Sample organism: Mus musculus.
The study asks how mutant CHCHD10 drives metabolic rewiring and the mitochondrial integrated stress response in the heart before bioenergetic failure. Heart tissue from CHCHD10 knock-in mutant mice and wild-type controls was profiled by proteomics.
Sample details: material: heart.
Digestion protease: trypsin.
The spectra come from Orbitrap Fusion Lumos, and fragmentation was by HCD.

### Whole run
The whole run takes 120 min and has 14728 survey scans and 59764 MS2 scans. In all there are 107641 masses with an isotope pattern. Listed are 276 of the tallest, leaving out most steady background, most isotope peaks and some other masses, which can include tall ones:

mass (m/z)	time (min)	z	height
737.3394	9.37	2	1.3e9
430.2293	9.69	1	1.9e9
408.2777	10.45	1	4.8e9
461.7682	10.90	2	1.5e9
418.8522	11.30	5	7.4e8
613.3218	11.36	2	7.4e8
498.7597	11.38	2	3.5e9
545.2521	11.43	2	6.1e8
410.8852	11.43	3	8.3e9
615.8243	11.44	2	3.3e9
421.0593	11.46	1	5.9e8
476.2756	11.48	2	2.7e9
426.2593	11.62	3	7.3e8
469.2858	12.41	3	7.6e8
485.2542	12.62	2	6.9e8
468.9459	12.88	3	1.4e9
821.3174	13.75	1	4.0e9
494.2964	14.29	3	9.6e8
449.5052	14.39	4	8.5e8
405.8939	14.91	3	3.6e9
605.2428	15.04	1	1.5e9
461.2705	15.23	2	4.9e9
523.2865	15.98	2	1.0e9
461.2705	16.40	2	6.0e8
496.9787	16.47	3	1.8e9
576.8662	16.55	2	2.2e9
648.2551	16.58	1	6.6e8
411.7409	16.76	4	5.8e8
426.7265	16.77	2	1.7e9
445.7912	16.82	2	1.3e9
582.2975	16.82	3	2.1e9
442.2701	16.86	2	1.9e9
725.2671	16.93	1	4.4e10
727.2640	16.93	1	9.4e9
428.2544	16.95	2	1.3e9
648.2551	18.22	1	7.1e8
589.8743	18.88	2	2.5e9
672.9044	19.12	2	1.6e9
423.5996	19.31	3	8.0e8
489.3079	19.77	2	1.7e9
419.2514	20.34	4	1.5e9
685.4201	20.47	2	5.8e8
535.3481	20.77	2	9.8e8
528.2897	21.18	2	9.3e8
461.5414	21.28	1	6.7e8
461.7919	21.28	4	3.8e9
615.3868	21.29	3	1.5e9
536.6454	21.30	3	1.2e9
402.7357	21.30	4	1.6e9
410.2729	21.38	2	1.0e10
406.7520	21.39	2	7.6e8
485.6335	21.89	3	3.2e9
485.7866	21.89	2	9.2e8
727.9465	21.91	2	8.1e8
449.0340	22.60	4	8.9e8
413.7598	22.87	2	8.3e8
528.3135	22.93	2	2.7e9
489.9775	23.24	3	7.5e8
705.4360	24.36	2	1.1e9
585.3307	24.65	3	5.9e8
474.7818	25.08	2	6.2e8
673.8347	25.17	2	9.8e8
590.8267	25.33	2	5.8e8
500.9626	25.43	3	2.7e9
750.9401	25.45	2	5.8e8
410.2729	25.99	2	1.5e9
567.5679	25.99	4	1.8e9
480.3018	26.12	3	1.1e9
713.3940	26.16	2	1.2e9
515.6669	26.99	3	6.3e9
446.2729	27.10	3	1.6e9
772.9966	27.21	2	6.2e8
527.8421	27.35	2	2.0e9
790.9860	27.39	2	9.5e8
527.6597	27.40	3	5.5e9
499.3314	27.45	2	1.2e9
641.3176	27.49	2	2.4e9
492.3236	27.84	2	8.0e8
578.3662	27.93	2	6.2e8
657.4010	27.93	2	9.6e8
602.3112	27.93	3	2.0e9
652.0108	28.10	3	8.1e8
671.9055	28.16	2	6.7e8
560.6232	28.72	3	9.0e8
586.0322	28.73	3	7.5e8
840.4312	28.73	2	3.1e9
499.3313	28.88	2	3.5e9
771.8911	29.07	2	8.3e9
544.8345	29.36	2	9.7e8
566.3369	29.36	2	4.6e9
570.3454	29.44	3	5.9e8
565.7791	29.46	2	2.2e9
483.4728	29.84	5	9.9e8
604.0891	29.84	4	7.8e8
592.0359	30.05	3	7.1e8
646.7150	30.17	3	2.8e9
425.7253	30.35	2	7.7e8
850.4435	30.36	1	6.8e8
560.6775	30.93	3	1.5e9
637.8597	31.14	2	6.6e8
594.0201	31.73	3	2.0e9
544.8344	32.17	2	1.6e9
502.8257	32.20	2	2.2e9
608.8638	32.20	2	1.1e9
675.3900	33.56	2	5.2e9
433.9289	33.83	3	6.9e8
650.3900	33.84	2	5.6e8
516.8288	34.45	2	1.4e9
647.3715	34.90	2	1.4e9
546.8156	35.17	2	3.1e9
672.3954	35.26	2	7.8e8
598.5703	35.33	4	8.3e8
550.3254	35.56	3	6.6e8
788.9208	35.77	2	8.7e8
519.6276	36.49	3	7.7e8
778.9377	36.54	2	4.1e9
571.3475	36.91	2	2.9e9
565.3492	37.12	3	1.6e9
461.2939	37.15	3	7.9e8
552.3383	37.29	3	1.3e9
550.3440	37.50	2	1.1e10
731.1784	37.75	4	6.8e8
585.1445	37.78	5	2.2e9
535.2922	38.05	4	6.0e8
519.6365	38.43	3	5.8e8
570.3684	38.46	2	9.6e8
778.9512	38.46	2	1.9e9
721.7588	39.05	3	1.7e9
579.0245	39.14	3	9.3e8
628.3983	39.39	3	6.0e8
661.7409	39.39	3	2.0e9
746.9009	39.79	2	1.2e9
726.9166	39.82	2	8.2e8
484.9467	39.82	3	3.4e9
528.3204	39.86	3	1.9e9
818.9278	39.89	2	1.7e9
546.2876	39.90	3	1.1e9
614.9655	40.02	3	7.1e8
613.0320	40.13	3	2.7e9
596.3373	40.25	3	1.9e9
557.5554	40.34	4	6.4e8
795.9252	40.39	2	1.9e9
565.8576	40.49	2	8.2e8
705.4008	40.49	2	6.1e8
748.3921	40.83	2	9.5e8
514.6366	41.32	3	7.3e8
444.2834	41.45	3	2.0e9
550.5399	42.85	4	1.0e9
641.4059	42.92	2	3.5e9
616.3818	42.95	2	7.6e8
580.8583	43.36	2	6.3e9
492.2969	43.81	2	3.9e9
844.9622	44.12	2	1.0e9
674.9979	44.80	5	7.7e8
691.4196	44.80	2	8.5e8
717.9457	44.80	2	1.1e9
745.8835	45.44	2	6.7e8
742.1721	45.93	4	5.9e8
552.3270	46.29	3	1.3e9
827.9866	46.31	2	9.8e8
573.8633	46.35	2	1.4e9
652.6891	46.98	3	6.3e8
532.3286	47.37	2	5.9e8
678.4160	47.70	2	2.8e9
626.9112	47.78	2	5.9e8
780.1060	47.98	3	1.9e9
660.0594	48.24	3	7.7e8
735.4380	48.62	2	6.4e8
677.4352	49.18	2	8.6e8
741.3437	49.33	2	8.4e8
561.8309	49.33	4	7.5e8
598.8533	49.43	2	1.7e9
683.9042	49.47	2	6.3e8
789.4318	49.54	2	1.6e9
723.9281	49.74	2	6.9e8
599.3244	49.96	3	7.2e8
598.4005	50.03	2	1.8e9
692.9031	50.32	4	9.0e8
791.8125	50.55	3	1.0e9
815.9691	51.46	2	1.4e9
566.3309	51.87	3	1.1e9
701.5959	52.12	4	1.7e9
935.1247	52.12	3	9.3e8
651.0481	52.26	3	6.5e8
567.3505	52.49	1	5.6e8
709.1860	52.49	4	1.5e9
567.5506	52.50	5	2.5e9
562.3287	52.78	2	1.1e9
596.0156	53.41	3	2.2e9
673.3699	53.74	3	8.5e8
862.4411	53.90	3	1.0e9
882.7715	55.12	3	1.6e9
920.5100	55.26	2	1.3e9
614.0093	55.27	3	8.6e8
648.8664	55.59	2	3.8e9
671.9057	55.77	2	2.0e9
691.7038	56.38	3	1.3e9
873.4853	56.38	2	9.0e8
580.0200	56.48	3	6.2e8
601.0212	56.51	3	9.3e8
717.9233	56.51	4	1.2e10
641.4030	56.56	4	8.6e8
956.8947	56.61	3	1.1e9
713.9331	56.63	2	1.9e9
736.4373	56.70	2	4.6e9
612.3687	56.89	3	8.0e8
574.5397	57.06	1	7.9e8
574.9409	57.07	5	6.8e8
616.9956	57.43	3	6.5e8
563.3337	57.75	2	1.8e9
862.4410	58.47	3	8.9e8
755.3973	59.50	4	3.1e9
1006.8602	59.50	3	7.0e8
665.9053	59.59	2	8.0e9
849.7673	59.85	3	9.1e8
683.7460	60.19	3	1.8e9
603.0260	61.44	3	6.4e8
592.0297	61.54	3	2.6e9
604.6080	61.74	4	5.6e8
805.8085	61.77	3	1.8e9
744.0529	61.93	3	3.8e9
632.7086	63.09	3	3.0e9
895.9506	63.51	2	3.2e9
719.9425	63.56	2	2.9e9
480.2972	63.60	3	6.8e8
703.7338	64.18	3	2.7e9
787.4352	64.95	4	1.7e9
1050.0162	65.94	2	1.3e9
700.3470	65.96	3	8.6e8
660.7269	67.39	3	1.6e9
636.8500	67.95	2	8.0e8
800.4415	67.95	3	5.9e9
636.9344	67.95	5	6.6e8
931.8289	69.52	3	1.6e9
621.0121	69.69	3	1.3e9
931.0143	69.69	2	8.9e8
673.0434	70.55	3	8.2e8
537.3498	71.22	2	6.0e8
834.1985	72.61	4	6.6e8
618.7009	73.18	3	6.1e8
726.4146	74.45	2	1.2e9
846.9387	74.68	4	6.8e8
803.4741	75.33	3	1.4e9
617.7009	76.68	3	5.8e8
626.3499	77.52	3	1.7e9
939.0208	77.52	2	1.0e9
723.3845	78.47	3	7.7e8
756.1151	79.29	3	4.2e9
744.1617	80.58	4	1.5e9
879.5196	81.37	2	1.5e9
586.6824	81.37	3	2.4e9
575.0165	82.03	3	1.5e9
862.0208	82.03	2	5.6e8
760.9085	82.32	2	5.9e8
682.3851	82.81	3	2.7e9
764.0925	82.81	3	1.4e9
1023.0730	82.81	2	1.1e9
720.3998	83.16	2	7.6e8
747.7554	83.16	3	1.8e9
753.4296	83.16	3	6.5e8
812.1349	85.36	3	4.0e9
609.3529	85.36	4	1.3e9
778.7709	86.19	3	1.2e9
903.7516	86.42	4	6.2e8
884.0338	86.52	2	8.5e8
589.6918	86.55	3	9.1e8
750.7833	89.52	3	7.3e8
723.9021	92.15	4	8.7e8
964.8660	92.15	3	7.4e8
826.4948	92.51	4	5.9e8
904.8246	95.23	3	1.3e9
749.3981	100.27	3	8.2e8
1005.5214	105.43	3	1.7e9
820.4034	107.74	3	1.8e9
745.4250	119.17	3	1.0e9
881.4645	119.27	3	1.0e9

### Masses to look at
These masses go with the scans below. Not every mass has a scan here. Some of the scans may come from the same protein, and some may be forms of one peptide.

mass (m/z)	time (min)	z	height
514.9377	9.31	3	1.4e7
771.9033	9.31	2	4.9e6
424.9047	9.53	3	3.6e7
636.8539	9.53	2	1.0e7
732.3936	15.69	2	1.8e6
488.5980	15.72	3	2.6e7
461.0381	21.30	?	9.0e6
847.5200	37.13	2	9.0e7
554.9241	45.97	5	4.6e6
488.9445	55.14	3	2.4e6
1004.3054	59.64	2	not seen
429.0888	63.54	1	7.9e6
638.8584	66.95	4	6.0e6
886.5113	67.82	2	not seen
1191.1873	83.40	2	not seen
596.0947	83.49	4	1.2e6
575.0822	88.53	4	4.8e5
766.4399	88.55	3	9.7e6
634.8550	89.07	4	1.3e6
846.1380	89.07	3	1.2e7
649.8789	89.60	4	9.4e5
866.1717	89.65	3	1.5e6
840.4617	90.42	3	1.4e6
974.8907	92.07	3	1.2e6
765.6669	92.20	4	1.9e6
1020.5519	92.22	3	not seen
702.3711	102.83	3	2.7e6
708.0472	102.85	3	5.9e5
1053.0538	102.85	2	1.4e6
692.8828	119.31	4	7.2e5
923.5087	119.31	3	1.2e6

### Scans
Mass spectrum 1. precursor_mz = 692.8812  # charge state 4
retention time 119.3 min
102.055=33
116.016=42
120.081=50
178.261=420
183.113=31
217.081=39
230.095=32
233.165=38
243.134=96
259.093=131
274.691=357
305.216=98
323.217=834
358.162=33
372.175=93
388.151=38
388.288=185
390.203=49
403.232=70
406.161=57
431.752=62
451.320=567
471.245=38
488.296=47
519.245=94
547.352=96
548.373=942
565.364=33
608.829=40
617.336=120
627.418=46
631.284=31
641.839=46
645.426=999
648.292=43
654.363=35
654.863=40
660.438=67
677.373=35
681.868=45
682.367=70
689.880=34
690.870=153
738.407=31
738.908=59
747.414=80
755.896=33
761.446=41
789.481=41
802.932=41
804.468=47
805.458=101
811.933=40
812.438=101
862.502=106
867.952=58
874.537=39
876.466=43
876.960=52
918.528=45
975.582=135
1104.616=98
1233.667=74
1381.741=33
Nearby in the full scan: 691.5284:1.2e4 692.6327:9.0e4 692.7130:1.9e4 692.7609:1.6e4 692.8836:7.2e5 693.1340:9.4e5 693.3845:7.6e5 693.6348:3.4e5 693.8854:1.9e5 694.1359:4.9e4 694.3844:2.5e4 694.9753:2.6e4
Hits: {"TDVNK[+304.2071]IEEFLEEVLC[+57.0215]PPK[+304.2071]": "very strong"}
From: Chloride intracellular channel protein 4 (Clic4, Q9QYB1)
Interpreted peaks:
m/z 451.320: y1 +K[+304.2071]
m/z 548.373: y2 +P
m/z 274.691: y2++
m/z 645.426: y3 +P
m/z 323.217: y3++
m/z 805.458: y4 +C[+57.0215]
m/z 403.232: y4++
m/z 217.081: b2 +TD
m/z 862.502: b5 +VNK[+304.2071]
m/z 431.752: b5++
m/z 975.582: b6 +I
m/z 488.296: b6++
m/z 1104.616: b7 +E
m/z 1233.667: b8 +E
m/z 617.336: b8++
m/z 690.870: b9++ +F
m/z 747.414: b10++ +L
m/z 811.933: b11++ +E
m/z 627.418: y3-H2O
m/z 608.829: b8-NH3++
m/z 681.868: b9-H2O++
m/z 738.407: b10-H2O++
m/z 802.932: b11-H2O++
m/z 243.134: IE internal
m/z 259.093: EE internal
m/z 358.162: EEV internal
m/z 372.175: IEE internal
m/z 388.151: EEF-H2O internal
m/z 390.203: EFL internal
m/z 406.161: EEF internal
m/z 471.245: LEEV internal
m/z 519.245: IEEF internal
m/z 547.352: NK[+304.2071] internal
m/z 660.438: NK[+304.2071]I internal
m/z 761.446: DVNK[+304.2071] internal
m/z 789.481: NK[+304.2071]IE internal
m/z 102.055: imm E
m/z 120.081: imm F
m/z 305.216: whole tag
m/z 682.367: b9-H2O++ iso1

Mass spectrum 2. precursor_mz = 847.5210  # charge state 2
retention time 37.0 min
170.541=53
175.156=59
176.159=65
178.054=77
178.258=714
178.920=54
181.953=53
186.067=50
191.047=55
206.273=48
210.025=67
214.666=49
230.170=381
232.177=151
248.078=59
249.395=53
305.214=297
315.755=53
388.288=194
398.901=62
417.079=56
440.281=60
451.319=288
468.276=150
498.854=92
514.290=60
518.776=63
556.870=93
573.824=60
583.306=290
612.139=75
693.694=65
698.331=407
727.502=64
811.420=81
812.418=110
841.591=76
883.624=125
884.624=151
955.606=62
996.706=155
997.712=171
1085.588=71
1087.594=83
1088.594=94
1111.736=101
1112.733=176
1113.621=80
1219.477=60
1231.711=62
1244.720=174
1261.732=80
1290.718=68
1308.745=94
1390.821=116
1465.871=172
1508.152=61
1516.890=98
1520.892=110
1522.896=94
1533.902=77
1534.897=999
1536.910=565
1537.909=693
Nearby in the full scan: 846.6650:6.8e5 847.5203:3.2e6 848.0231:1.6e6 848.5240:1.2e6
Hits: no confident match

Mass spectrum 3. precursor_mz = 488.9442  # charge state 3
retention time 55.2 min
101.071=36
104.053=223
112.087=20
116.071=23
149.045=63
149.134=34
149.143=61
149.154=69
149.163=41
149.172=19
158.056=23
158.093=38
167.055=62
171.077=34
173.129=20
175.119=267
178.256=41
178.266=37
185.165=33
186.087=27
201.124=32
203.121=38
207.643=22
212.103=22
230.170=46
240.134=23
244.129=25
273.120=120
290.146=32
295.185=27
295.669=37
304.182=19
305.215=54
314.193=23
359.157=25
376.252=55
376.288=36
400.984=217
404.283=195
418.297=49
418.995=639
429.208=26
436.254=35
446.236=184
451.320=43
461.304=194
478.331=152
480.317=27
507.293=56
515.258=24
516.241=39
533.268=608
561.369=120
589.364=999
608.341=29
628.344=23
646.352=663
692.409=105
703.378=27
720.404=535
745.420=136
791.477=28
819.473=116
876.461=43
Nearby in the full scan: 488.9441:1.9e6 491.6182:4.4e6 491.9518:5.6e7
Hits: {"[+304.2071]-VGQMVISGVDR": "very strong"}
From: Perilipin-3 (Plin3, Q9DBG5)
Interpreted peaks:
m/z 175.119: y1 +R
m/z 290.146: y2 +D
m/z 446.236: y4 +GV
m/z 533.268: y5 +S
m/z 646.352: y6 +I
m/z 745.420: y7 +V
m/z 876.461: y8 +M
m/z 404.283: b1 +[+304.2071]-V
m/z 461.304: b2 +G
m/z 589.364: b3 +Q
m/z 720.404: b4 +M
m/z 819.473: b5 +V
m/z 158.093: y1-NH3
m/z 273.120: y2-NH3
m/z 429.208: y4-NH3
m/z 515.258: y5-H2O
m/z 516.241: y5-NH3
m/z 628.344: y6-H2O
m/z 703.378: b4-NH3
m/z 376.288: a1
m/z 561.369: a3
m/z 692.409: a4
m/z 791.477: a5
m/z 173.129: IS-CO internal
m/z 186.087: GQ internal
m/z 201.124: IS internal
m/z 244.129: SGV internal
m/z 359.157: SGVD internal
m/z 101.071: imm Q
m/z 104.053: imm M
m/z 112.087: imm R-NH3
m/z 305.215: whole tag

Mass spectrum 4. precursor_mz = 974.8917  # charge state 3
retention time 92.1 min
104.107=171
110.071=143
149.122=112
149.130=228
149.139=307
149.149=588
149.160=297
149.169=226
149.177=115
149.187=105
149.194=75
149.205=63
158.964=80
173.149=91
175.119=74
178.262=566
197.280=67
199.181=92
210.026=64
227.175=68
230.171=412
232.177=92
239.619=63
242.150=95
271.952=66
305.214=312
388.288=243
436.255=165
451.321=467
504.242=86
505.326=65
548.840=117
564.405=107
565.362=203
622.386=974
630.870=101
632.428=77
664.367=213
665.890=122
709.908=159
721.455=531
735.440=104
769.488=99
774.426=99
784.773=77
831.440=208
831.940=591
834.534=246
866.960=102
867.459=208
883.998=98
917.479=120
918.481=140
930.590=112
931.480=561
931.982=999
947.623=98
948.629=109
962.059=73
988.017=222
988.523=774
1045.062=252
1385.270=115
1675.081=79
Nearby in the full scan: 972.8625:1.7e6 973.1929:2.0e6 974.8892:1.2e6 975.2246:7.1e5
Hits: {"[+304.2071]-MIDK[+304.2071]YASEDAELLLVGNK[+304.2071] picked at isotope +1": "very strong"}
From: Ras-related protein Rab-12 (Rab12, P35283)
Interpreted peaks:
m/z 451.321: y1 +K[+304.2071]
m/z 565.362: y2 +N
m/z 622.386: y3 +G
m/z 721.455: y4 +V
m/z 834.534: y5 +L
m/z 947.623: y6 +L
m/z 436.255: b1 +[+304.2071]-M
m/z 664.367: b3 +ID
m/z 548.840: b4++ +K[+304.2071]
m/z 665.890: b6++ +YA
m/z 831.440: b9++ +SED
m/z 866.960: b10++ +A
m/z 931.480: b11++ +E
m/z 988.017: b12++ +L
m/z 930.590: y6-NH3
m/z 305.214: whole tag
m/z 831.940: b9++ iso1
m/z 867.459: b10++ iso1
m/z 931.982: b11++ iso1
m/z 948.629: y6 iso1
m/z 988.523: b12++ iso1

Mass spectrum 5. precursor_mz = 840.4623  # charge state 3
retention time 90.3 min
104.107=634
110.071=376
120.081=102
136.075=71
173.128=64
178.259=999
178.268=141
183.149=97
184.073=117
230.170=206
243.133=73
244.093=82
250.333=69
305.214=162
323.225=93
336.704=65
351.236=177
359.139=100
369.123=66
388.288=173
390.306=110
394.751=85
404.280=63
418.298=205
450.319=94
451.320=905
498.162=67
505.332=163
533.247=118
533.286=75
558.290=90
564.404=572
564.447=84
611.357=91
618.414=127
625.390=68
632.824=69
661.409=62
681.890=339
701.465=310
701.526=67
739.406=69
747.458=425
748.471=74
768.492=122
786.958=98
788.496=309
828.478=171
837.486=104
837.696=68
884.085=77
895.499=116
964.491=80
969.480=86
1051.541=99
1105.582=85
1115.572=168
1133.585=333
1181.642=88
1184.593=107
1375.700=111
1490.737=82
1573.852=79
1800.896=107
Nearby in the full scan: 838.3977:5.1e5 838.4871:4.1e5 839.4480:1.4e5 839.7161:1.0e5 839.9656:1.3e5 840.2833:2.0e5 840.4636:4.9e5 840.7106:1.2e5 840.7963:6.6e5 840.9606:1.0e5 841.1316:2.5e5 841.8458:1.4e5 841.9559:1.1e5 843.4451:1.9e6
Hits: {"[+304.2071]-ISIEMN[-17.0265]GTLEDQLSHLK[+304.2071]": "moderate"}
From: Alpha-actinin-4 (Actn4, P57780), if the peptide is right
Interpreted peaks:
m/z 451.320: y1 +K[+304.2071]
m/z 564.404: y2 +L
m/z 701.465: y3 +H
m/z 351.236: y3++
m/z 788.496: y4 +S
m/z 394.751: y4++
m/z 1051.541: y16++
m/z 418.298: b1 +[+304.2071]-I
m/z 505.332: b2 +S
m/z 618.414: b3 +I
m/z 747.458: b4 +E
m/z 1133.585: b8
m/z 1375.700: b10 +LE
m/z 1490.737: b11 +D
m/z 1115.572: b8-H2O
m/z 1800.896: b14-H2O
m/z 969.480: b15-H2O++
m/z 390.306: a1
m/z 1105.582: a8
m/z 243.133: IE internal
m/z 244.093: DQ internal
m/z 110.071: imm H
m/z 305.214: whole tag

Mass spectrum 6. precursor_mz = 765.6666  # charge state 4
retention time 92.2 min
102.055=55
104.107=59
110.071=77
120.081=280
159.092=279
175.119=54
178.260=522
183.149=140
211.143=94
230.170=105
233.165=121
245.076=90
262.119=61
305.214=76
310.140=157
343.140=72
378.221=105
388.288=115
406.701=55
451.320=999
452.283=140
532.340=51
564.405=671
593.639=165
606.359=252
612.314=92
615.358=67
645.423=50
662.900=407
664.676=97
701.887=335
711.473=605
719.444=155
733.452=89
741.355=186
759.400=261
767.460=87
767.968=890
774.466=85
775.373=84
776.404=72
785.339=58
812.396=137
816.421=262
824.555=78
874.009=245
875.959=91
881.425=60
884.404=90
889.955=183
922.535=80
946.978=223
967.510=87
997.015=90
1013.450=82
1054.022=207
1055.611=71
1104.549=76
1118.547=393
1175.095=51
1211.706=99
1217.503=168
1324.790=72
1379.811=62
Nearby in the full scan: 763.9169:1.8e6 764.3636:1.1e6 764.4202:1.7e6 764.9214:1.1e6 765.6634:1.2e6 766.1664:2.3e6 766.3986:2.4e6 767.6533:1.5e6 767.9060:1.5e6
Hits: {"[+304.2071]-FC[+57.0215]EASAK[+304.2071]DNFNVDEIFLK[+304.2071]": "very strong"}
From: Ras-related protein Rab-12 (Rab12, P35283)
Interpreted peaks:
m/z 451.320: y1 +K[+304.2071]
m/z 564.405: y2 +L
m/z 711.473: y3 +F
m/z 824.555: y4 +I
m/z 452.283: b1 +[+304.2071]-F
m/z 612.314: b2 +C[+57.0215]
m/z 741.355: b3 +E
m/z 812.396: b4 +A
m/z 701.887: b7++ +SAK[+304.2071]
m/z 759.400: b8++ +D
m/z 816.421: b9++ +N
m/z 889.955: b10++ +F
m/z 946.978: b11++ +N
m/z 1054.022: b13++ +VD
m/z 1118.547: b14++ +E
m/z 1175.095: b15++ +I
m/z 245.076: DE internal
m/z 262.119: NF internal
m/z 102.055: imm E
m/z 120.081: imm F
m/z 305.214: whole tag

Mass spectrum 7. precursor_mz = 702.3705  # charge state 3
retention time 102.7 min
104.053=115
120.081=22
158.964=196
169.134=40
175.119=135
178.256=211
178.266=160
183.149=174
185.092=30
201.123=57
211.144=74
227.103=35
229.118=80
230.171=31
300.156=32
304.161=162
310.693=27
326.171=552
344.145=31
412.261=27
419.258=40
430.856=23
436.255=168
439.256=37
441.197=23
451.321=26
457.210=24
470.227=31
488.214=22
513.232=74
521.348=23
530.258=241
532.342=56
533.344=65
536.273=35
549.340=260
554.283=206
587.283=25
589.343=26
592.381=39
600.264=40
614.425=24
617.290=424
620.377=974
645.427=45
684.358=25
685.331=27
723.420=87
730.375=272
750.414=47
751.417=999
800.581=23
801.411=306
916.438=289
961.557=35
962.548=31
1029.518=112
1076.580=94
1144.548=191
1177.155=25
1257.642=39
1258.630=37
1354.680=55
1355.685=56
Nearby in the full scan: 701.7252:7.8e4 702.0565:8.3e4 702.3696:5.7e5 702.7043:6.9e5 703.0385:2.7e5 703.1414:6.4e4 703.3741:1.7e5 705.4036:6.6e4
Hits: {"[+304.2071]-MLAMPLDLDALSPEER": "very strong"}
From: Large ribosomal subunit protein mL55 (Mrpl55, Q9CZ83)
Interpreted peaks:
m/z 175.119: y1 +R
m/z 304.161: y2 +E
m/z 530.258: y4 +PE
m/z 617.290: y5 +S
m/z 730.375: y6 +L
m/z 801.411: y7 +A
m/z 916.438: y8 +D
m/z 1029.518: y9 +L
m/z 1144.548: y10 +D
m/z 1257.642: y11 +L
m/z 1354.680: y12 +P
m/z 436.255: b1 +[+304.2071]-M
m/z 549.340: b2 +L
m/z 620.377: b3 +A
m/z 751.417: b4 +M
m/z 961.557: b6 +PL
m/z 1076.580: b7 +D
m/z 513.232: y4-NH3
m/z 600.264: y5-NH3
m/z 521.348: a2
m/z 592.381: a3
m/z 723.420: a4
m/z 183.149: PL-CO internal
m/z 185.092: SP internal
m/z 201.123: LS internal
m/z 211.144: PL internal
m/z 227.103: PE internal
m/z 229.118: LD internal
m/z 300.156: LDA internal
m/z 326.171: PLD internal
m/z 344.145: DLD internal
m/z 439.256: PLDL internal
m/z 457.210: MPLD internal
m/z 554.283: PLDLD internal
m/z 104.053: imm M
m/z 1355.685: y12 iso1

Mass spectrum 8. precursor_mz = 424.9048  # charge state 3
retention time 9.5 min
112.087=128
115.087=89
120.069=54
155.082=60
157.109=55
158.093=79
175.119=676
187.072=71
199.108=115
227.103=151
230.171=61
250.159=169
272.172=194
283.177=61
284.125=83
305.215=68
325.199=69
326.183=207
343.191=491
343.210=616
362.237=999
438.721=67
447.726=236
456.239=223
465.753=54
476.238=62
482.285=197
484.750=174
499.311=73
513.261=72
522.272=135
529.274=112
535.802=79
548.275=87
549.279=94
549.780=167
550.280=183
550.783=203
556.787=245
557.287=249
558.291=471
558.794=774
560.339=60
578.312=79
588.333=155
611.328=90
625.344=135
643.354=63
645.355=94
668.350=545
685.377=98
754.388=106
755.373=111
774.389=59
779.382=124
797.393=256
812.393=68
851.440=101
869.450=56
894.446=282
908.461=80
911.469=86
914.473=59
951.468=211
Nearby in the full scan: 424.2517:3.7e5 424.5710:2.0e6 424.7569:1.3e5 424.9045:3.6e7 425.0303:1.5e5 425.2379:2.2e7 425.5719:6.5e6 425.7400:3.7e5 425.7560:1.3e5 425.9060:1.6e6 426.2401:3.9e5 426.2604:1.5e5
Hits: {"[+304.2071]-GPEGERPAR": "very strong"}
From: Small ribosomal subunit protein eS10 (Rps10, P63325)
Interpreted peaks:
m/z 175.119: y1 +R
m/z 343.210: y3 +PA
m/z 499.311: y4 +R
m/z 250.159: y4++
m/z 685.377: y6 +GE
m/z 343.191: y6++
m/z 911.469: y8 +PE
m/z 456.239: y8++
m/z 362.237: b1 +[+304.2071]-G
m/z 588.333: b3 +PE
m/z 645.355: b4 +G
m/z 465.753: b6++ +ER
m/z 157.109: y1-H2O
m/z 158.093: y1-NH3
m/z 325.199: y3-H2O
m/z 326.183: y3-NH3
m/z 482.285: y4-NH3
m/z 611.328: y5-NH3
m/z 668.350: y6-NH3
m/z 797.393: y7-NH3
m/z 894.446: y8-NH3
m/z 447.726: y8-NH3++
m/z 560.339: a3
m/z 187.072: EG internal
m/z 199.108: PE-CO internal
m/z 227.103: PE internal
m/z 284.125: PEG internal
m/z 112.087: imm R-NH3
m/z 305.215: whole tag

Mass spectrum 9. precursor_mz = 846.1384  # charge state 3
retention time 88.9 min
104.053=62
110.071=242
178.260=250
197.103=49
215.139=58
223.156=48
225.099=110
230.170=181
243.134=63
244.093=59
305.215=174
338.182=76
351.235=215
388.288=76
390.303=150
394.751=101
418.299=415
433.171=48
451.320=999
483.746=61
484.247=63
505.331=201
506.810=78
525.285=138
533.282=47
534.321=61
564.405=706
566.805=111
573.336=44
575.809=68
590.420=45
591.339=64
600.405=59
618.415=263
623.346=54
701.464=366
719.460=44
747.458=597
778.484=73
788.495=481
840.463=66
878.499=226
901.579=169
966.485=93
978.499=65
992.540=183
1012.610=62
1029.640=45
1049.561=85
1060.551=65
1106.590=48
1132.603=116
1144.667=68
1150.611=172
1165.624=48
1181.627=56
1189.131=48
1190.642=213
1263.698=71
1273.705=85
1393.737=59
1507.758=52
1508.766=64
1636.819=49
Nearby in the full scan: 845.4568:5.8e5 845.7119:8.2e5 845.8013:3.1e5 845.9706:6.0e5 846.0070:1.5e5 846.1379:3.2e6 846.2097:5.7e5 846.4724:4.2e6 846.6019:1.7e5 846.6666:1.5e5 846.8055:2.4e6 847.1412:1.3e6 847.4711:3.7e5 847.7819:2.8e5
Hits: {"[+304.2071]-ISIEMNGTLEDQLSHLK[+304.2071]": "very strong"}
From: Alpha-actinin-4 (Actn4, P57780)
Interpreted peaks:
m/z 451.320: y1 +K[+304.2071]
m/z 564.405: y2 +L
m/z 701.464: y3 +H
m/z 351.235: y3++
m/z 788.495: y4 +S
m/z 394.751: y4++
m/z 901.579: y5 +L
m/z 1029.640: y6 +Q
m/z 1144.667: y7 +D
m/z 1273.705: y8 +E
m/z 418.299: b1 +[+304.2071]-I
m/z 505.331: b2 +S
m/z 618.415: b3 +I
m/z 747.458: b4 +E
m/z 878.499: b5 +M
m/z 992.540: b6 +N
m/z 1049.561: b7 +G
m/z 1150.611: b8 +T
m/z 1263.698: b9 +L
m/z 1507.758: b11 +ED
m/z 1012.610: y6-NH3
m/z 506.810: y6-NH3++
m/z 600.405: b3-H2O
m/z 1132.603: b8-H2O
m/z 390.303: a1
m/z 590.420: a3
m/z 719.460: a4
m/z 840.463: p-NH3+++
m/z 197.103: SH-CO internal
m/z 215.139: TL internal
m/z 225.099: SH internal
m/z 243.134: IE internal
m/z 244.093: DQ internal
m/z 338.182: LSH internal
m/z 104.053: imm M
m/z 110.071: imm H
m/z 305.215: whole tag
m/z 1508.766: b11 iso1

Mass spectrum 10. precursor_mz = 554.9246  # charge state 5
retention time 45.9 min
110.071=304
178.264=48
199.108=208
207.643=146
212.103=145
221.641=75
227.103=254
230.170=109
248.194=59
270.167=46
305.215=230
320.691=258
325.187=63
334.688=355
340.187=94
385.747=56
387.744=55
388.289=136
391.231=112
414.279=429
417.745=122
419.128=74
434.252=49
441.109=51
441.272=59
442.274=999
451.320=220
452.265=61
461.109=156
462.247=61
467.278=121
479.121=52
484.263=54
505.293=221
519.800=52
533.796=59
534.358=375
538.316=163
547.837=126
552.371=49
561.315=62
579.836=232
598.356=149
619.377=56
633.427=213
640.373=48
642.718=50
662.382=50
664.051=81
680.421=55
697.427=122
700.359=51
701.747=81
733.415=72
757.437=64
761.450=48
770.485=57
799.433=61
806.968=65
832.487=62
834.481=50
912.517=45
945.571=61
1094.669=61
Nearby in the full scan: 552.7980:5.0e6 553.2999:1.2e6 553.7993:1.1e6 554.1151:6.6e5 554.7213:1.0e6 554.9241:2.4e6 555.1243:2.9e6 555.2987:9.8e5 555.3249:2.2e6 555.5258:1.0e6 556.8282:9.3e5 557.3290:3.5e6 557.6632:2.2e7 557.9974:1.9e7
Hits: {"[+304.2071]-HPELADK[+304.2071]NVPNLHVM[+15.9949]K[+304.2071]": "very strong"}
From: Small ribosomal subunit protein eS10 (Rps10, P63325)
Interpreted peaks:
m/z 451.320: y1 +K[+304.2071]
m/z 598.356: y2 +M[+15.9949]
m/z 697.427: y3 +V
m/z 834.481: y4 +H
m/z 417.745: y4++
m/z 579.836: y7++ +PNL
m/z 640.373: y11+++
m/z 664.051: y12+++ +A
m/z 701.747: y13+++ +L
m/z 442.274: b1 +[+304.2071]-H
m/z 221.641: b1++
m/z 270.167: b2++ +P
m/z 334.688: b3++ +E
m/z 391.231: b4++ +L
m/z 484.263: b6++ +AD
m/z 467.278: b7+++ +K[+304.2071]
m/z 757.437: b8++ +N
m/z 505.293: b8+++
m/z 806.968: b9++ +V
m/z 538.316: b9+++
m/z 912.517: b11++ +PN
m/z 534.358: y2-CH4SO
m/z 633.427: y3-CH4SO
m/z 770.485: y4-CH4SO
m/z 385.747: y4-CH4SO++
m/z 1094.669: y7-CH4SO
m/z 547.837: y7-CH4SO++
m/z 414.279: a1
m/z 199.108: PE-CO internal
m/z 212.103: PN internal
m/z 227.103: PE internal
m/z 325.187: PNL internal
m/z 340.187: PEL internal
m/z 462.247: PNLH internal
m/z 561.315: PNLHV internal
m/z 619.377: ADK[+304.2071] internal
m/z 662.382: DK[+304.2071]N internal
m/z 733.415: ADK[+304.2071]N internal
m/z 761.450: DK[+304.2071]NV internal
m/z 110.071: imm H
m/z 305.215: whole tag

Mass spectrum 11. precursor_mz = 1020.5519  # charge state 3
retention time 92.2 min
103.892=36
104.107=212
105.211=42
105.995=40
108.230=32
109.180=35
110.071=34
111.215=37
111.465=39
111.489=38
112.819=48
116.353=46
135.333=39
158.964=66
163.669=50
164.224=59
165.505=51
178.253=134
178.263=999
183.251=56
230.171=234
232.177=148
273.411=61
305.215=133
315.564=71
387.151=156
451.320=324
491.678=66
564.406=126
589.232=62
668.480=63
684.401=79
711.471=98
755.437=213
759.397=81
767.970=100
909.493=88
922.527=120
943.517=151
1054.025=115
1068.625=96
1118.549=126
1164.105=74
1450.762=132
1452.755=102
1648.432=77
Same neutral mass as scan 6, in a different charge state and at about the same time. Shared peaks include that scan's b8++, b13++, b14++, y1, y2 and y3.
Hits: {"[+304.2071]-FC[+57.0215]EASAK[+304.2071]DNFNVDEIFLK[+304.2071]": "strong"}
From: Ras-related protein Rab-12 (Rab12, P35283)
Interpreted peaks:
m/z 451.320: y1 +K[+304.2071]
m/z 564.406: y2 +L
m/z 711.471: y3 +F
m/z 1068.625: y6 +DEI
m/z 759.397: b8++
m/z 1054.025: b13++
m/z 1118.549: b14++ +E
m/z 305.215: whole tag

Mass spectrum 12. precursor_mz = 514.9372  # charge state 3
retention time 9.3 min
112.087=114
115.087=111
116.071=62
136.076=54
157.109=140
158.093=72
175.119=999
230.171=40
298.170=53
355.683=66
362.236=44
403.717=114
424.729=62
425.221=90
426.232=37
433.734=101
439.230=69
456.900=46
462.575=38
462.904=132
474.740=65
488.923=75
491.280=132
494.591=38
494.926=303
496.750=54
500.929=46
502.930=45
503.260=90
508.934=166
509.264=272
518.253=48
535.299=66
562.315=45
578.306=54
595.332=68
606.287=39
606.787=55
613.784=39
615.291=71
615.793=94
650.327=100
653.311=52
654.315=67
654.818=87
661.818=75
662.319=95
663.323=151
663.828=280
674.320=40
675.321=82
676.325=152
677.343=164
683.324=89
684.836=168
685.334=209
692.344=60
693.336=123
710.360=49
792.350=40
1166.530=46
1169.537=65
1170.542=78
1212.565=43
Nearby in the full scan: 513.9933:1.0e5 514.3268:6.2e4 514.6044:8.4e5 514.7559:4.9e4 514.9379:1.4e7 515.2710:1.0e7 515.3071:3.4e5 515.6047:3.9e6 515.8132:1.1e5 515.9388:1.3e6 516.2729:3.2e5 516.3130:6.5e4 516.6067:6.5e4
Hits: {"[+304.2071]-GEADRDTYRR": "very strong"}
From: Small ribosomal subunit protein eS10 (Rps10, P63325)
Interpreted peaks:
m/z 175.119: y1 +R
m/z 595.332: y4 +TYR
m/z 298.170: y4++
m/z 710.360: y5 +D
m/z 355.683: y5++
m/z 433.734: y6++ +R
m/z 362.236: b1 +[+304.2071]-G
m/z 491.280: b2 +E
m/z 562.315: b3 +A
m/z 677.343: b4 +D
m/z 474.740: b6++ +RD
m/z 157.109: y1-H2O
m/z 158.093: y1-NH3
m/z 578.306: y4-NH3
m/z 692.344: y5-H2O
m/z 693.336: y5-NH3
m/z 424.729: y6-H2O++
m/z 425.221: y6-NH3++
m/z 518.253: y8-NH3++
m/z 508.934: p-H2O+++
m/z 509.264: p-NH3+++
m/z 112.087: imm R-NH3
m/z 136.076: imm Y

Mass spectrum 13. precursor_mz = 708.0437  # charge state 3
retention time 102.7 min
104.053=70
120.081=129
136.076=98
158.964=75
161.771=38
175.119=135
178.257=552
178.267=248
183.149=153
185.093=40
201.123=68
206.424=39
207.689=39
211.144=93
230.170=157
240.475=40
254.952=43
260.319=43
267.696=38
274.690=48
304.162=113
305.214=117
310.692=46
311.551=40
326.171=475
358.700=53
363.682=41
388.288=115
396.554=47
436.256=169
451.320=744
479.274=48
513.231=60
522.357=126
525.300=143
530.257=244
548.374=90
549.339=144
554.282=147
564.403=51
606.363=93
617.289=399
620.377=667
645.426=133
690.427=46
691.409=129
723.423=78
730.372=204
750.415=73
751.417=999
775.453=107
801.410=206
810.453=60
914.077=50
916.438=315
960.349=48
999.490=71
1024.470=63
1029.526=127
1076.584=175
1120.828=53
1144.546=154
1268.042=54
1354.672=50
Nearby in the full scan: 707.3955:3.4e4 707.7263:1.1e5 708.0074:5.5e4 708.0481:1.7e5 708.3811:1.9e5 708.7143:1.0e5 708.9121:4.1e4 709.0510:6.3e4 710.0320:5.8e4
Hits: {"[+304.2071]-MLAMP[+15.9949]LDLDALSPEER picked at isotope +1": "strong", "[+304.2071]-MLAM[+15.9949]PLDLDALSPEER picked at isotope +1": "very weak"}
Too few site-determining ions to place the modification firmly.
From: Large ribosomal subunit protein mL55 (Mrpl55, Q9CZ83)
Interpreted peaks for the first candidate:
m/z 175.119: y1 +R
m/z 304.162: y2 +E
m/z 530.257: y4 +PE
m/z 617.289: y5 +S
m/z 730.372: y6 +L
m/z 801.410: y7 +A
m/z 916.438: y8 +D
m/z 1029.526: y9 +L
m/z 1144.546: y10 +D
m/z 436.256: b1 +[+304.2071]-M
m/z 549.339: b2 +L
m/z 620.377: b3 +A
m/z 751.417: b4 +M
m/z 513.231: y4-NH3
m/z 723.423: a4
m/z 185.093: SP internal
m/z 201.123: LS internal
m/z 104.053: imm M
m/z 305.214: whole tag

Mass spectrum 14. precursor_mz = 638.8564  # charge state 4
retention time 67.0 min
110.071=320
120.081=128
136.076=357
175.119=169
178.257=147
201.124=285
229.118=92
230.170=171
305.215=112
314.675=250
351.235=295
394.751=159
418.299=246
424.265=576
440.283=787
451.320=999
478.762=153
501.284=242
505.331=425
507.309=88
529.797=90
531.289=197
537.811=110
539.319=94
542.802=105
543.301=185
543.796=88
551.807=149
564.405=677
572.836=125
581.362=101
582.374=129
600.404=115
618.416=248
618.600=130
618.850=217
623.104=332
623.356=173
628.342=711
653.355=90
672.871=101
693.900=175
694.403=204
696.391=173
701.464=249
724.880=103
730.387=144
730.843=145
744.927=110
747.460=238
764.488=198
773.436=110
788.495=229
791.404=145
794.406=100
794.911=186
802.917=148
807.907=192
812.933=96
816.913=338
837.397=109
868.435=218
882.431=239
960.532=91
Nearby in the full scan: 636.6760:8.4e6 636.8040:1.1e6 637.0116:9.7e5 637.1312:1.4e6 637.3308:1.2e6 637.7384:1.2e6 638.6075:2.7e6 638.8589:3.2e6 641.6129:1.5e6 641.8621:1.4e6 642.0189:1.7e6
Relative to scan 9, this peptide measures about 16.00 Da heavier. Shared peaks include scan 9's b3, b4, y1, y2, y3, y3++, y4 and y4++.
Hits: {"[+304.2071]-ISIEM[+15.9949]NGTLEDQLSHLK[+304.2071]": "very strong"}
From: Alpha-actinin-4 (Actn4, P57780)
Interpreted peaks:
m/z 451.320: y1 +K[+304.2071]
m/z 564.405: y2 +L
m/z 701.464: y3 +H
m/z 351.235: y3++
m/z 788.495: y4 +S
m/z 394.751: y4++
m/z 572.836: y7++ +DQL
m/z 693.900: y9++ +LE
m/z 418.299: b1 +[+304.2071]-I
m/z 505.331: b2 +S
m/z 618.416: b3 +I
m/z 747.460: b4 +E
m/z 600.404: b3-H2O
m/z 110.071: imm H
m/z 305.215: whole tag
m/z 694.403: y9++ iso1

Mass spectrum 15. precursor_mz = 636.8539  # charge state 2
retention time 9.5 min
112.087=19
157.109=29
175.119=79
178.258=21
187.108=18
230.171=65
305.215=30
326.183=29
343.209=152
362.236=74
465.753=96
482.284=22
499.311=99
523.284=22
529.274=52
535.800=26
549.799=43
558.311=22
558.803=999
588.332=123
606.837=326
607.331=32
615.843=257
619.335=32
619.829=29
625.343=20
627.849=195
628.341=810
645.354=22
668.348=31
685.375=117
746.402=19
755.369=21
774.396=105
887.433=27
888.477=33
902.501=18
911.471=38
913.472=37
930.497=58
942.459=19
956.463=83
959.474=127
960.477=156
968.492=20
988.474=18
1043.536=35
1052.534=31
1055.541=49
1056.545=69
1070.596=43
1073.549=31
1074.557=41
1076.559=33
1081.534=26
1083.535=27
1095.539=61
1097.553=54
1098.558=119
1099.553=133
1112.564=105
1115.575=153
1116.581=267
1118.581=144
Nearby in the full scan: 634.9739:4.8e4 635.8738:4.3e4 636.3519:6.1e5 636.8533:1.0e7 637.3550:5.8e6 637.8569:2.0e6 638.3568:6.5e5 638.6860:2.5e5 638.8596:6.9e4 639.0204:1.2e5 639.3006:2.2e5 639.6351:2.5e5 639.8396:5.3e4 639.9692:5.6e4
Same neutral mass as scan 8, at another charge and at about the same time. Recurring here: scan 8's b3, b4, b6++, y1, y3, y4, y6 and y8.
Hits: {"[+304.2071]-GPEGERPAR": "very strong"}
From: Small ribosomal subunit protein eS10 (Rps10, P63325)
Interpreted peaks:
m/z 175.119: y1 +R
m/z 343.209: y3 +PA
m/z 499.311: y4 +R
m/z 685.375: y6 +GE
m/z 911.471: y8 +PE
m/z 362.236: b1 +[+304.2071]-G
m/z 588.332: b3 +PE
m/z 645.354: b4 +G
m/z 774.396: b5 +E
m/z 930.497: b6 +R
m/z 465.753: b6++
m/z 549.799: b8++ +PA
m/z 157.109: y1-H2O
m/z 326.183: y3-NH3
m/z 482.284: y4-NH3
m/z 668.348: y6-NH3
m/z 913.472: b6-NH3
m/z 746.402: a5
m/z 902.501: a6
m/z 627.849: p-H2O++
m/z 112.087: imm R-NH3
m/z 305.215: whole tag

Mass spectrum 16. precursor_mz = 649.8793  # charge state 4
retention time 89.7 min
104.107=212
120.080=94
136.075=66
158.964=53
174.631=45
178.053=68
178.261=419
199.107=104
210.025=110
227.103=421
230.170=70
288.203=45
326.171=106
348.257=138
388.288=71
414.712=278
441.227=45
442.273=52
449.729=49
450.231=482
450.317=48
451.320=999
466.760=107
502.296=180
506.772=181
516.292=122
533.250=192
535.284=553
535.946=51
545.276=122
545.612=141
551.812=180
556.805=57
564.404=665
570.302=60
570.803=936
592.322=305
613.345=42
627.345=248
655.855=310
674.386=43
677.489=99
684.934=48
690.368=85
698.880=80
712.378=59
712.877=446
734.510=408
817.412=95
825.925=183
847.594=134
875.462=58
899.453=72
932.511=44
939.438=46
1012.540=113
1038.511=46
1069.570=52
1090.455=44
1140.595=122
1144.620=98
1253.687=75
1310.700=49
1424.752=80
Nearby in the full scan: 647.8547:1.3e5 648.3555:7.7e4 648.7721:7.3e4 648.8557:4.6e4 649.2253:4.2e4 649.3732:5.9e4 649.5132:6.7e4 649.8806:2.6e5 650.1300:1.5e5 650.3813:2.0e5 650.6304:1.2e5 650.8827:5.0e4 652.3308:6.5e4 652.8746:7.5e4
Hits: {"[+304.2071]-HEAGEALGAIGNPEVLGLLK[+304.2071]": "very strong"}
From: Deoxyhypusine hydroxylase (Dohh, Q99LN9)
Interpreted peaks:
m/z 451.320: y1 +K[+304.2071]
m/z 564.404: y2 +L
m/z 677.489: y3 +L
m/z 734.510: y4 +G
m/z 847.594: y5 +L
m/z 442.273: b1 +[+304.2071]-H
m/z 414.712: b5++
m/z 899.453: b6 +A
m/z 450.231: b6++
m/z 1012.540: b7 +L
m/z 506.772: b7++
m/z 1069.570: b8 +G
m/z 535.284: b8++
m/z 1140.595: b9 +A
m/z 570.803: b9++
m/z 1253.687: b10 +I
m/z 627.345: b10++
m/z 1310.700: b11 +G
m/z 655.855: b11++
m/z 1424.752: b12 +N
m/z 712.877: b12++
m/z 825.925: b14++ +PE
m/z 875.462: b15++ +V
m/z 441.227: b6-H2O++
m/z 817.412: b14-NH3++
m/z 199.107: PE-CO internal
m/z 227.103: PE internal
m/z 326.171: PEV internal

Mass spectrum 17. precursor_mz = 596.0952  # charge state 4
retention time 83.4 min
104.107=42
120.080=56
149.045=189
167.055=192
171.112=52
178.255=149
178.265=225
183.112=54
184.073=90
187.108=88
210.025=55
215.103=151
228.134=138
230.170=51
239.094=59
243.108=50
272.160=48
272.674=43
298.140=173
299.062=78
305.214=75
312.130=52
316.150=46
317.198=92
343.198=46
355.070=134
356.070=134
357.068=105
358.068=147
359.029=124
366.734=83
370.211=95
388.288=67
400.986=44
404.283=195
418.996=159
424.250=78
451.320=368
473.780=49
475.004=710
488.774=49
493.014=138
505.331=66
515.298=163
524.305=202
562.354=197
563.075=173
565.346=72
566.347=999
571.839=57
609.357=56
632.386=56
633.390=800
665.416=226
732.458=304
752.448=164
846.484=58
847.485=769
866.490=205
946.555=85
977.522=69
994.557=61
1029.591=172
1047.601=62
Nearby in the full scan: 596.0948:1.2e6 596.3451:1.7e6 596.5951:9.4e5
Hits: {"[+304.2071]-VTGAVDVTLGAVQNSVDK[+304.2071]": "very strong"}
From: Perilipin-3 (Plin3, Q9DBG5)
Interpreted peaks:
m/z 451.320: y1 +K[+304.2071]
m/z 566.347: y2 +D
m/z 665.416: y3 +V
m/z 752.448: y4 +S
m/z 866.490: y5 +N
m/z 994.557: y6 +Q
m/z 404.283: b1 +[+304.2071]-V
m/z 505.331: b2 +T
m/z 562.354: b3 +G
m/z 633.390: b4 +A
m/z 732.458: b5 +V
m/z 847.485: b6 +D
m/z 946.555: b7 +V
m/z 1047.601: b8 +T
m/z 977.522: y6-NH3
m/z 488.774: y6-H2O++
m/z 1029.591: b8-H2O
m/z 171.112: AV internal
m/z 187.108: SV internal
m/z 215.103: VD internal
m/z 228.134: VQ internal
m/z 243.108: QN internal
m/z 272.160: TLG internal
m/z 298.140: DVT-H2O internal
m/z 316.150: DVT internal
m/z 343.198: TLGA internal
m/z 305.214: whole tag

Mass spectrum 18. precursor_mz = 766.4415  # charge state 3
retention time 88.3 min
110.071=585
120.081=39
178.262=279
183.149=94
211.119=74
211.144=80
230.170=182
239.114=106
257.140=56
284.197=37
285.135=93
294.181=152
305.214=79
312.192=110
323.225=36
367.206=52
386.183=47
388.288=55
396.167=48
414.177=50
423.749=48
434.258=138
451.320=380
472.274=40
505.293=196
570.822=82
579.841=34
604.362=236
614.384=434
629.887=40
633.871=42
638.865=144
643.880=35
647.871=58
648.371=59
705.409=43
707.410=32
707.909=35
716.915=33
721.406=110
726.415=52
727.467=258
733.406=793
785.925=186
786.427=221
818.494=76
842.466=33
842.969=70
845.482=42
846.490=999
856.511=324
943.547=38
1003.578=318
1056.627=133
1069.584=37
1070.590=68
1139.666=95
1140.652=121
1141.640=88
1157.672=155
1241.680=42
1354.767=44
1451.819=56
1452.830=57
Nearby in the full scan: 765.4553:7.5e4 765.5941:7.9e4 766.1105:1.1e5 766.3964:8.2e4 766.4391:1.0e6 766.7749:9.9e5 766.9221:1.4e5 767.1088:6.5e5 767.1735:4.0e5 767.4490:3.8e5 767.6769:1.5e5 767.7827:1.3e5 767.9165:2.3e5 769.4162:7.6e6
Hits: {"[+304.2071]-EAVELPLTHFELYK[+304.2071]": "very strong"}
From: 26S proteasome regulatory subunit 6B (Psmc4, P54775)
Interpreted peaks:
m/z 451.320: y1 +K[+304.2071]
m/z 614.384: y2 +Y
m/z 727.467: y3 +L
m/z 856.511: y4 +E
m/z 1003.578: y5 +F
m/z 570.822: y6++ +H
m/z 1241.680: y7 +T
m/z 1354.767: y8 +L
m/z 1451.819: y9 +P
m/z 726.415: y9++
m/z 434.258: b1 +[+304.2071]-E
m/z 505.293: b2 +A
m/z 604.362: b3 +V
m/z 733.406: b4 +E
m/z 846.490: b5 +L
m/z 943.547: b6 +P
m/z 1056.627: b7 +L
m/z 1157.672: b8 +T
m/z 647.871: b9++ +H
m/z 721.406: b10++ +F
m/z 785.925: b11++ +E
m/z 842.466: b12++ +L
m/z 1139.666: b8-H2O
m/z 638.865: b9-H2O++
m/z 705.409: a4
m/z 818.494: a5
m/z 183.149: LP-CO internal
m/z 211.119: TH-CO internal
m/z 211.144: LP internal
m/z 239.114: TH internal
m/z 257.140: HF-CO internal
m/z 285.135: HF internal
m/z 294.181: PLT-H2O internal
m/z 312.192: PLT internal
m/z 386.183: THF internal
m/z 396.167: HFE-H2O internal
m/z 414.177: HFE internal
m/z 110.071: imm H
m/z 120.081: imm F
m/z 305.214: whole tag
m/z 648.371: b9++ iso1
m/z 786.427: b11++ iso1
m/z 1452.830: y9 iso1

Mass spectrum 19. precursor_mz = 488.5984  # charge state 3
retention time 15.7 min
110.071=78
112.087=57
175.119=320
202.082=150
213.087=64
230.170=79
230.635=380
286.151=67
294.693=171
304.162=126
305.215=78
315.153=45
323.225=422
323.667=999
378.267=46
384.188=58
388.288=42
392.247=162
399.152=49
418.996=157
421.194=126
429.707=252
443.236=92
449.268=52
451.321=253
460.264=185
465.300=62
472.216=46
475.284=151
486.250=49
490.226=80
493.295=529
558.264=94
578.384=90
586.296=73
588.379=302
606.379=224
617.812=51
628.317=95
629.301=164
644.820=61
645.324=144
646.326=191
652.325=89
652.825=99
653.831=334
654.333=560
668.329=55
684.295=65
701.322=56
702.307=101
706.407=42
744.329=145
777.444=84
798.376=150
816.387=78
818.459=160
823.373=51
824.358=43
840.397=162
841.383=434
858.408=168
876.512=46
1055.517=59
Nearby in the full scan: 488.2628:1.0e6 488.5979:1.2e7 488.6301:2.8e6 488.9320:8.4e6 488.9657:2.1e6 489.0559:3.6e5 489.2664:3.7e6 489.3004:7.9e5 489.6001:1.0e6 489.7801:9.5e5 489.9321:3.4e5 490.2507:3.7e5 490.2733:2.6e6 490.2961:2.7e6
Hits: {"[+304.2071]-STLPDADRER": "very strong"}
From: Alpha-actinin-4 (Actn4, P57780)
Interpreted peaks:
m/z 175.119: y1 +R
m/z 304.162: y2 +E
m/z 460.264: y3 +R
m/z 230.635: y3++
m/z 646.326: y5 +AD
m/z 323.667: y5++
m/z 858.408: y7 +PD
m/z 429.707: y7++
m/z 486.250: y8++ +L
m/z 392.247: b1 +[+304.2071]-S
m/z 493.295: b2 +T
m/z 606.379: b3 +L
m/z 818.459: b5 +PD
m/z 286.151: y2-H2O
m/z 443.236: y3-NH3
m/z 558.264: y4-NH3
m/z 628.317: y5-H2O
m/z 629.301: y5-NH3
m/z 315.153: y5-NH3++
m/z 744.329: y6-NH3
m/z 840.397: y7-H2O
m/z 841.383: y7-NH3
m/z 421.194: y7-NH3++
m/z 1055.517: y9-NH3
m/z 475.284: b2-H2O
m/z 465.300: a2
m/z 578.384: a3
m/z 213.087: PD internal
m/z 399.152: PDAD internal
m/z 472.216: ADRE internal
m/z 684.295: PDADRE internal
m/z 112.087: imm R-NH3
m/z 305.215: whole tag

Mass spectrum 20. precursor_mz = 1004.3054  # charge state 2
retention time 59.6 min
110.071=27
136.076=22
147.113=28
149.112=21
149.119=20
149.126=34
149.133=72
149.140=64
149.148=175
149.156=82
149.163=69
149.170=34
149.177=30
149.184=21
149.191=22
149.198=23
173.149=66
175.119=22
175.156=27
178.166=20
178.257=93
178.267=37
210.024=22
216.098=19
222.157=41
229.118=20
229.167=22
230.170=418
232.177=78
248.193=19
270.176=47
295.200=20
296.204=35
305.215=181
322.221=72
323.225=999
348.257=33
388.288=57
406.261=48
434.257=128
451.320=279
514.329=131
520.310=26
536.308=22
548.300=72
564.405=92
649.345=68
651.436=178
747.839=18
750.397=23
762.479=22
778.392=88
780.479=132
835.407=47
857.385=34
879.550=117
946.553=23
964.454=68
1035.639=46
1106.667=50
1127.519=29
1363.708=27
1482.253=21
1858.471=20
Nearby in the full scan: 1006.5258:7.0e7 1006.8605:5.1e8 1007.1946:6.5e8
Hits: unassigned

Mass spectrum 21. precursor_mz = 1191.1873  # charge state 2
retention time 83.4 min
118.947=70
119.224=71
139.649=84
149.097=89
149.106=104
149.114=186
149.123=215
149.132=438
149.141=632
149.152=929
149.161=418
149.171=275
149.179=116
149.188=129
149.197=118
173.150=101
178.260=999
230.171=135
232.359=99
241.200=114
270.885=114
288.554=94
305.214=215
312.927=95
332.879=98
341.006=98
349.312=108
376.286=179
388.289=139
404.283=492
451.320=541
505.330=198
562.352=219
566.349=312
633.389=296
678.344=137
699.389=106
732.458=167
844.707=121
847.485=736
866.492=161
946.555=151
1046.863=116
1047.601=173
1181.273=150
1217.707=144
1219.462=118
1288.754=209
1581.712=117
The same neutral mass as scan 17, in a different charge state and at about the same time. Recurring here: scan 17's b4, b5, b6, b7, b8, y1, y2 and y5.
Hits: {"[+304.2071]-VTGAVDVTLGAVQNSVDK[+304.2071]": "very strong"}
From: Perilipin-3 (Plin3, Q9DBG5)
Interpreted peaks:
m/z 451.320: y1 +K[+304.2071]
m/z 566.349: y2 +D
m/z 866.492: y5 +NSV
m/z 404.283: b1 +[+304.2071]-V
m/z 505.330: b2 +T
m/z 562.352: b3 +G
m/z 633.389: b4 +A
m/z 732.458: b5 +V
m/z 847.485: b6 +D
m/z 946.555: b7 +V
m/z 1047.601: b8 +T
m/z 1217.707: b10 +LG
m/z 1288.754: b11 +A
m/z 376.286: a1
m/z 305.214: whole tag

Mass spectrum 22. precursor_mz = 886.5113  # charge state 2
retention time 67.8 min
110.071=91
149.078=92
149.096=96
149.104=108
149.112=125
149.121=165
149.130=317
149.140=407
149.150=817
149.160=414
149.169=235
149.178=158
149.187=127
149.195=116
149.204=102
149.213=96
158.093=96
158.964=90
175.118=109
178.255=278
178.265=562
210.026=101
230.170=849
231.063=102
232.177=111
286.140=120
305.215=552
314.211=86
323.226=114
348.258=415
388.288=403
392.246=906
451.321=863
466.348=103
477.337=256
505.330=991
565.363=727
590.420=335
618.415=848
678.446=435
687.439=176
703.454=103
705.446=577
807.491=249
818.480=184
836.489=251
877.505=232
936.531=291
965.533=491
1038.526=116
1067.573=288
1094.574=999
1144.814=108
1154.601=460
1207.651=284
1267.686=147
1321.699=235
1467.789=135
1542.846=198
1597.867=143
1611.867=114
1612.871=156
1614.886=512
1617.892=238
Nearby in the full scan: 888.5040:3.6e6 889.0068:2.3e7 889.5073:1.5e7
Hits: {"[+304.2071]-SLISMEEINK[+304.2071]": "very strong"}
From: Translin-associated protein X (Tsnax, Q9QZE7)
Interpreted peaks:
m/z 451.321: y1 +K[+304.2071]
m/z 565.363: y2 +N
m/z 678.446: y3 +I
m/z 807.491: y4 +E
m/z 936.531: y5 +E
m/z 1067.573: y6 +M
m/z 1154.601: y7 +S
m/z 1267.686: y8 +I
m/z 392.246: b1 +[+304.2071]-S
m/z 505.330: b2 +L
m/z 618.415: b3 +I
m/z 705.446: b4 +S
m/z 836.489: b5 +M
m/z 965.533: b6 +E
m/z 1094.574: b7 +E
m/z 1207.651: b8 +I
m/z 1321.699: b9 +N
m/z 687.439: b4-H2O
m/z 818.480: b5-H2O
m/z 477.337: a2
m/z 590.420: a3
m/z 877.505: p-H2O++
m/z 305.215: whole tag

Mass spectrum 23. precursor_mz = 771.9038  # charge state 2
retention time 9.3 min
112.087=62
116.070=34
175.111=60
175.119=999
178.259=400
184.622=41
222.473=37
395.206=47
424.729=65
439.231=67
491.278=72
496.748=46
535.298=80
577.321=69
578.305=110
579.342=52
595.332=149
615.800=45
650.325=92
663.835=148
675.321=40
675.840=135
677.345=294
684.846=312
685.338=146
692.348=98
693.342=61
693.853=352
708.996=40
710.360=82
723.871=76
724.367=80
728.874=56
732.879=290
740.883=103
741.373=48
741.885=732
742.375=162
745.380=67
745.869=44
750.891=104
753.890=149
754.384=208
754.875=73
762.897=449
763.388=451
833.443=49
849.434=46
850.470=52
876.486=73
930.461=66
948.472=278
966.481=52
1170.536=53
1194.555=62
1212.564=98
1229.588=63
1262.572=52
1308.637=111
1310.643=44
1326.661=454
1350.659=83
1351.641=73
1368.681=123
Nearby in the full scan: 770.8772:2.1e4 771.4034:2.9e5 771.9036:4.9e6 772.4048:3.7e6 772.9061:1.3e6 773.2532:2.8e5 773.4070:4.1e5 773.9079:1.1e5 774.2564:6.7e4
Same neutral mass as scan 12, in a different charge state and at about the same time. Shared peaks include that scan's b2, b4, y1, y4 and y5.
Hits: {"[+304.2071]-GEADRDTYRR": "very strong"}
From: Small ribosomal subunit protein eS10 (Rps10, P63325)
Interpreted peaks:
m/z 175.119: y1 +R
m/z 595.332: y4 +TYR
m/z 710.360: y5 +D
m/z 491.278: b2 +[+304.2071]-GE
m/z 677.345: b4 +AD
m/z 833.443: b5 +R
m/z 948.472: b6 +D
m/z 1368.681: b9 +TYR
m/z 684.846: b9++
m/z 577.321: y4-H2O
m/z 578.305: y4-NH3
m/z 692.348: y5-H2O
m/z 849.434: y6-NH3
m/z 424.729: y6-H2O++
m/z 930.461: b6-H2O
m/z 675.840: b9-H2O++
m/z 762.897: p-H2O++
m/z 763.388: p-NH3++
m/z 112.087: imm R-NH3

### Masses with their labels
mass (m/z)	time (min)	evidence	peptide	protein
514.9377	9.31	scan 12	[+304.2071]-GEADRDTYRR	Rps10
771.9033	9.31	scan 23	[+304.2071]-GEADRDTYRR	Rps10
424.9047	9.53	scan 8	[+304.2071]-GPEGERPAR	Rps10
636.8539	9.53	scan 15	[+304.2071]-GPEGERPAR	Rps10
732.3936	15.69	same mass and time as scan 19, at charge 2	[+304.2071]-STLPDADRER	Actn4
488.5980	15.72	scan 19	[+304.2071]-STLPDADRER	Actn4
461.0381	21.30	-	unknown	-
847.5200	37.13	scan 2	unknown	-
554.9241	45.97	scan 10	[+304.2071]-HPELADK[+304.2071]NVPNLHVM[+15.9949]K[+304.2071]	Rps10
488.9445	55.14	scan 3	[+304.2071]-VGQMVISGVDR	Plin3
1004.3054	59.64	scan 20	unknown	-
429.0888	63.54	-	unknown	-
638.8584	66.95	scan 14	[+304.2071]-ISIEM[+15.9949]NGTLEDQLSHLK[+304.2071]	Actn4
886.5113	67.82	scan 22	[+304.2071]-SLISMEEINK[+304.2071]	Tsnax
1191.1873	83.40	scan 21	[+304.2071]-VTGAVDVTLGAVQNSVDK[+304.2071]	Plin3
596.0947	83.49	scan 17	[+304.2071]-VTGAVDVTLGAVQNSVDK[+304.2071]	Plin3
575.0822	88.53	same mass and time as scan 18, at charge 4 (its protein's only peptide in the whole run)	[+304.2071]-EAVELPLTHFELYK[+304.2071]	Psmc4 (rests on one peptide)
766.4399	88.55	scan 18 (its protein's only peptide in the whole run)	[+304.2071]-EAVELPLTHFELYK[+304.2071]	Psmc4 (rests on one peptide)
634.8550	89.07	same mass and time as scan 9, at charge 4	[+304.2071]-ISIEMNGTLEDQLSHLK[+304.2071]	Actn4
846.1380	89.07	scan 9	[+304.2071]-ISIEMNGTLEDQLSHLK[+304.2071]	Actn4
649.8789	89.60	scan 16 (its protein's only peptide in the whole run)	[+304.2071]-HEAGEALGAIGNPEVLGLLK[+304.2071]	Dohh (rests on one peptide)
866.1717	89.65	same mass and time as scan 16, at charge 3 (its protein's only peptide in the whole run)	[+304.2071]-HEAGEALGAIGNPEVLGLLK[+304.2071]	Dohh (rests on one peptide)
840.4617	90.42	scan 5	[+304.2071]-ISIEMN[-17.0265]GTLEDQLSHLK[+304.2071] (uncertain)	Actn4, if the peptide is right
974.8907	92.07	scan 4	[+304.2071]-MIDK[+304.2071]YASEDAELLLVGNK[+304.2071] picked at isotope +1	Rab12
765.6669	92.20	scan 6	[+304.2071]-FC[+57.0215]EASAK[+304.2071]DNFNVDEIFLK[+304.2071]	Rab12
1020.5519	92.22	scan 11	[+304.2071]-FC[+57.0215]EASAK[+304.2071]DNFNVDEIFLK[+304.2071]	Rab12
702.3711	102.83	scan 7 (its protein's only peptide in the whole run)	[+304.2071]-MLAMPLDLDALSPEER	Mrpl55 (rests on one peptide)
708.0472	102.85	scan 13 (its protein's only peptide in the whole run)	[+304.2071]-MLAMP[+15.9949]LDLDALSPEER picked at isotope +1 (site uncertain)	Mrpl55 (rests on one peptide)
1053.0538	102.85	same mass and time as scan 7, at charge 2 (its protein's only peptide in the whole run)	[+304.2071]-MLAMPLDLDALSPEER	Mrpl55 (rests on one peptide)
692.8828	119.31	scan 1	TDVNK[+304.2071]IEEFLEEVLC[+57.0215]PPK[+304.2071]	Clic4
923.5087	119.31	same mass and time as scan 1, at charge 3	TDVNK[+304.2071]IEEFLEEVLC[+57.0215]PPK[+304.2071]	Clic4

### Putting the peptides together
- Scans 3, 17 and 21: 2 peptides of Perilipin-3 (Plin3, Q9DBG5). These scans cover residues 151-168 and 185-195 of its 437 residues.
- Scans 4, 6 and 11: 2 peptides of Ras-related protein Rab-12 (Rab12, P35283). These scans cover residues 138-155 and 181-198 of its 243 residues.
- Scans 8, 10, 12, 15 and 23: 3 peptides of Small ribosomal subunit protein eS10 (Rps10, P63325). These scans cover residues 32-47, 108-116 and 120-129 of its 165 residues.
- Scans 9, 14 and 19: 2 peptides of Alpha-actinin-4 (Actn4, P57780). These scans cover residues 576-585 and 676-692 of its 912 residues. Scan 5 may belong here too.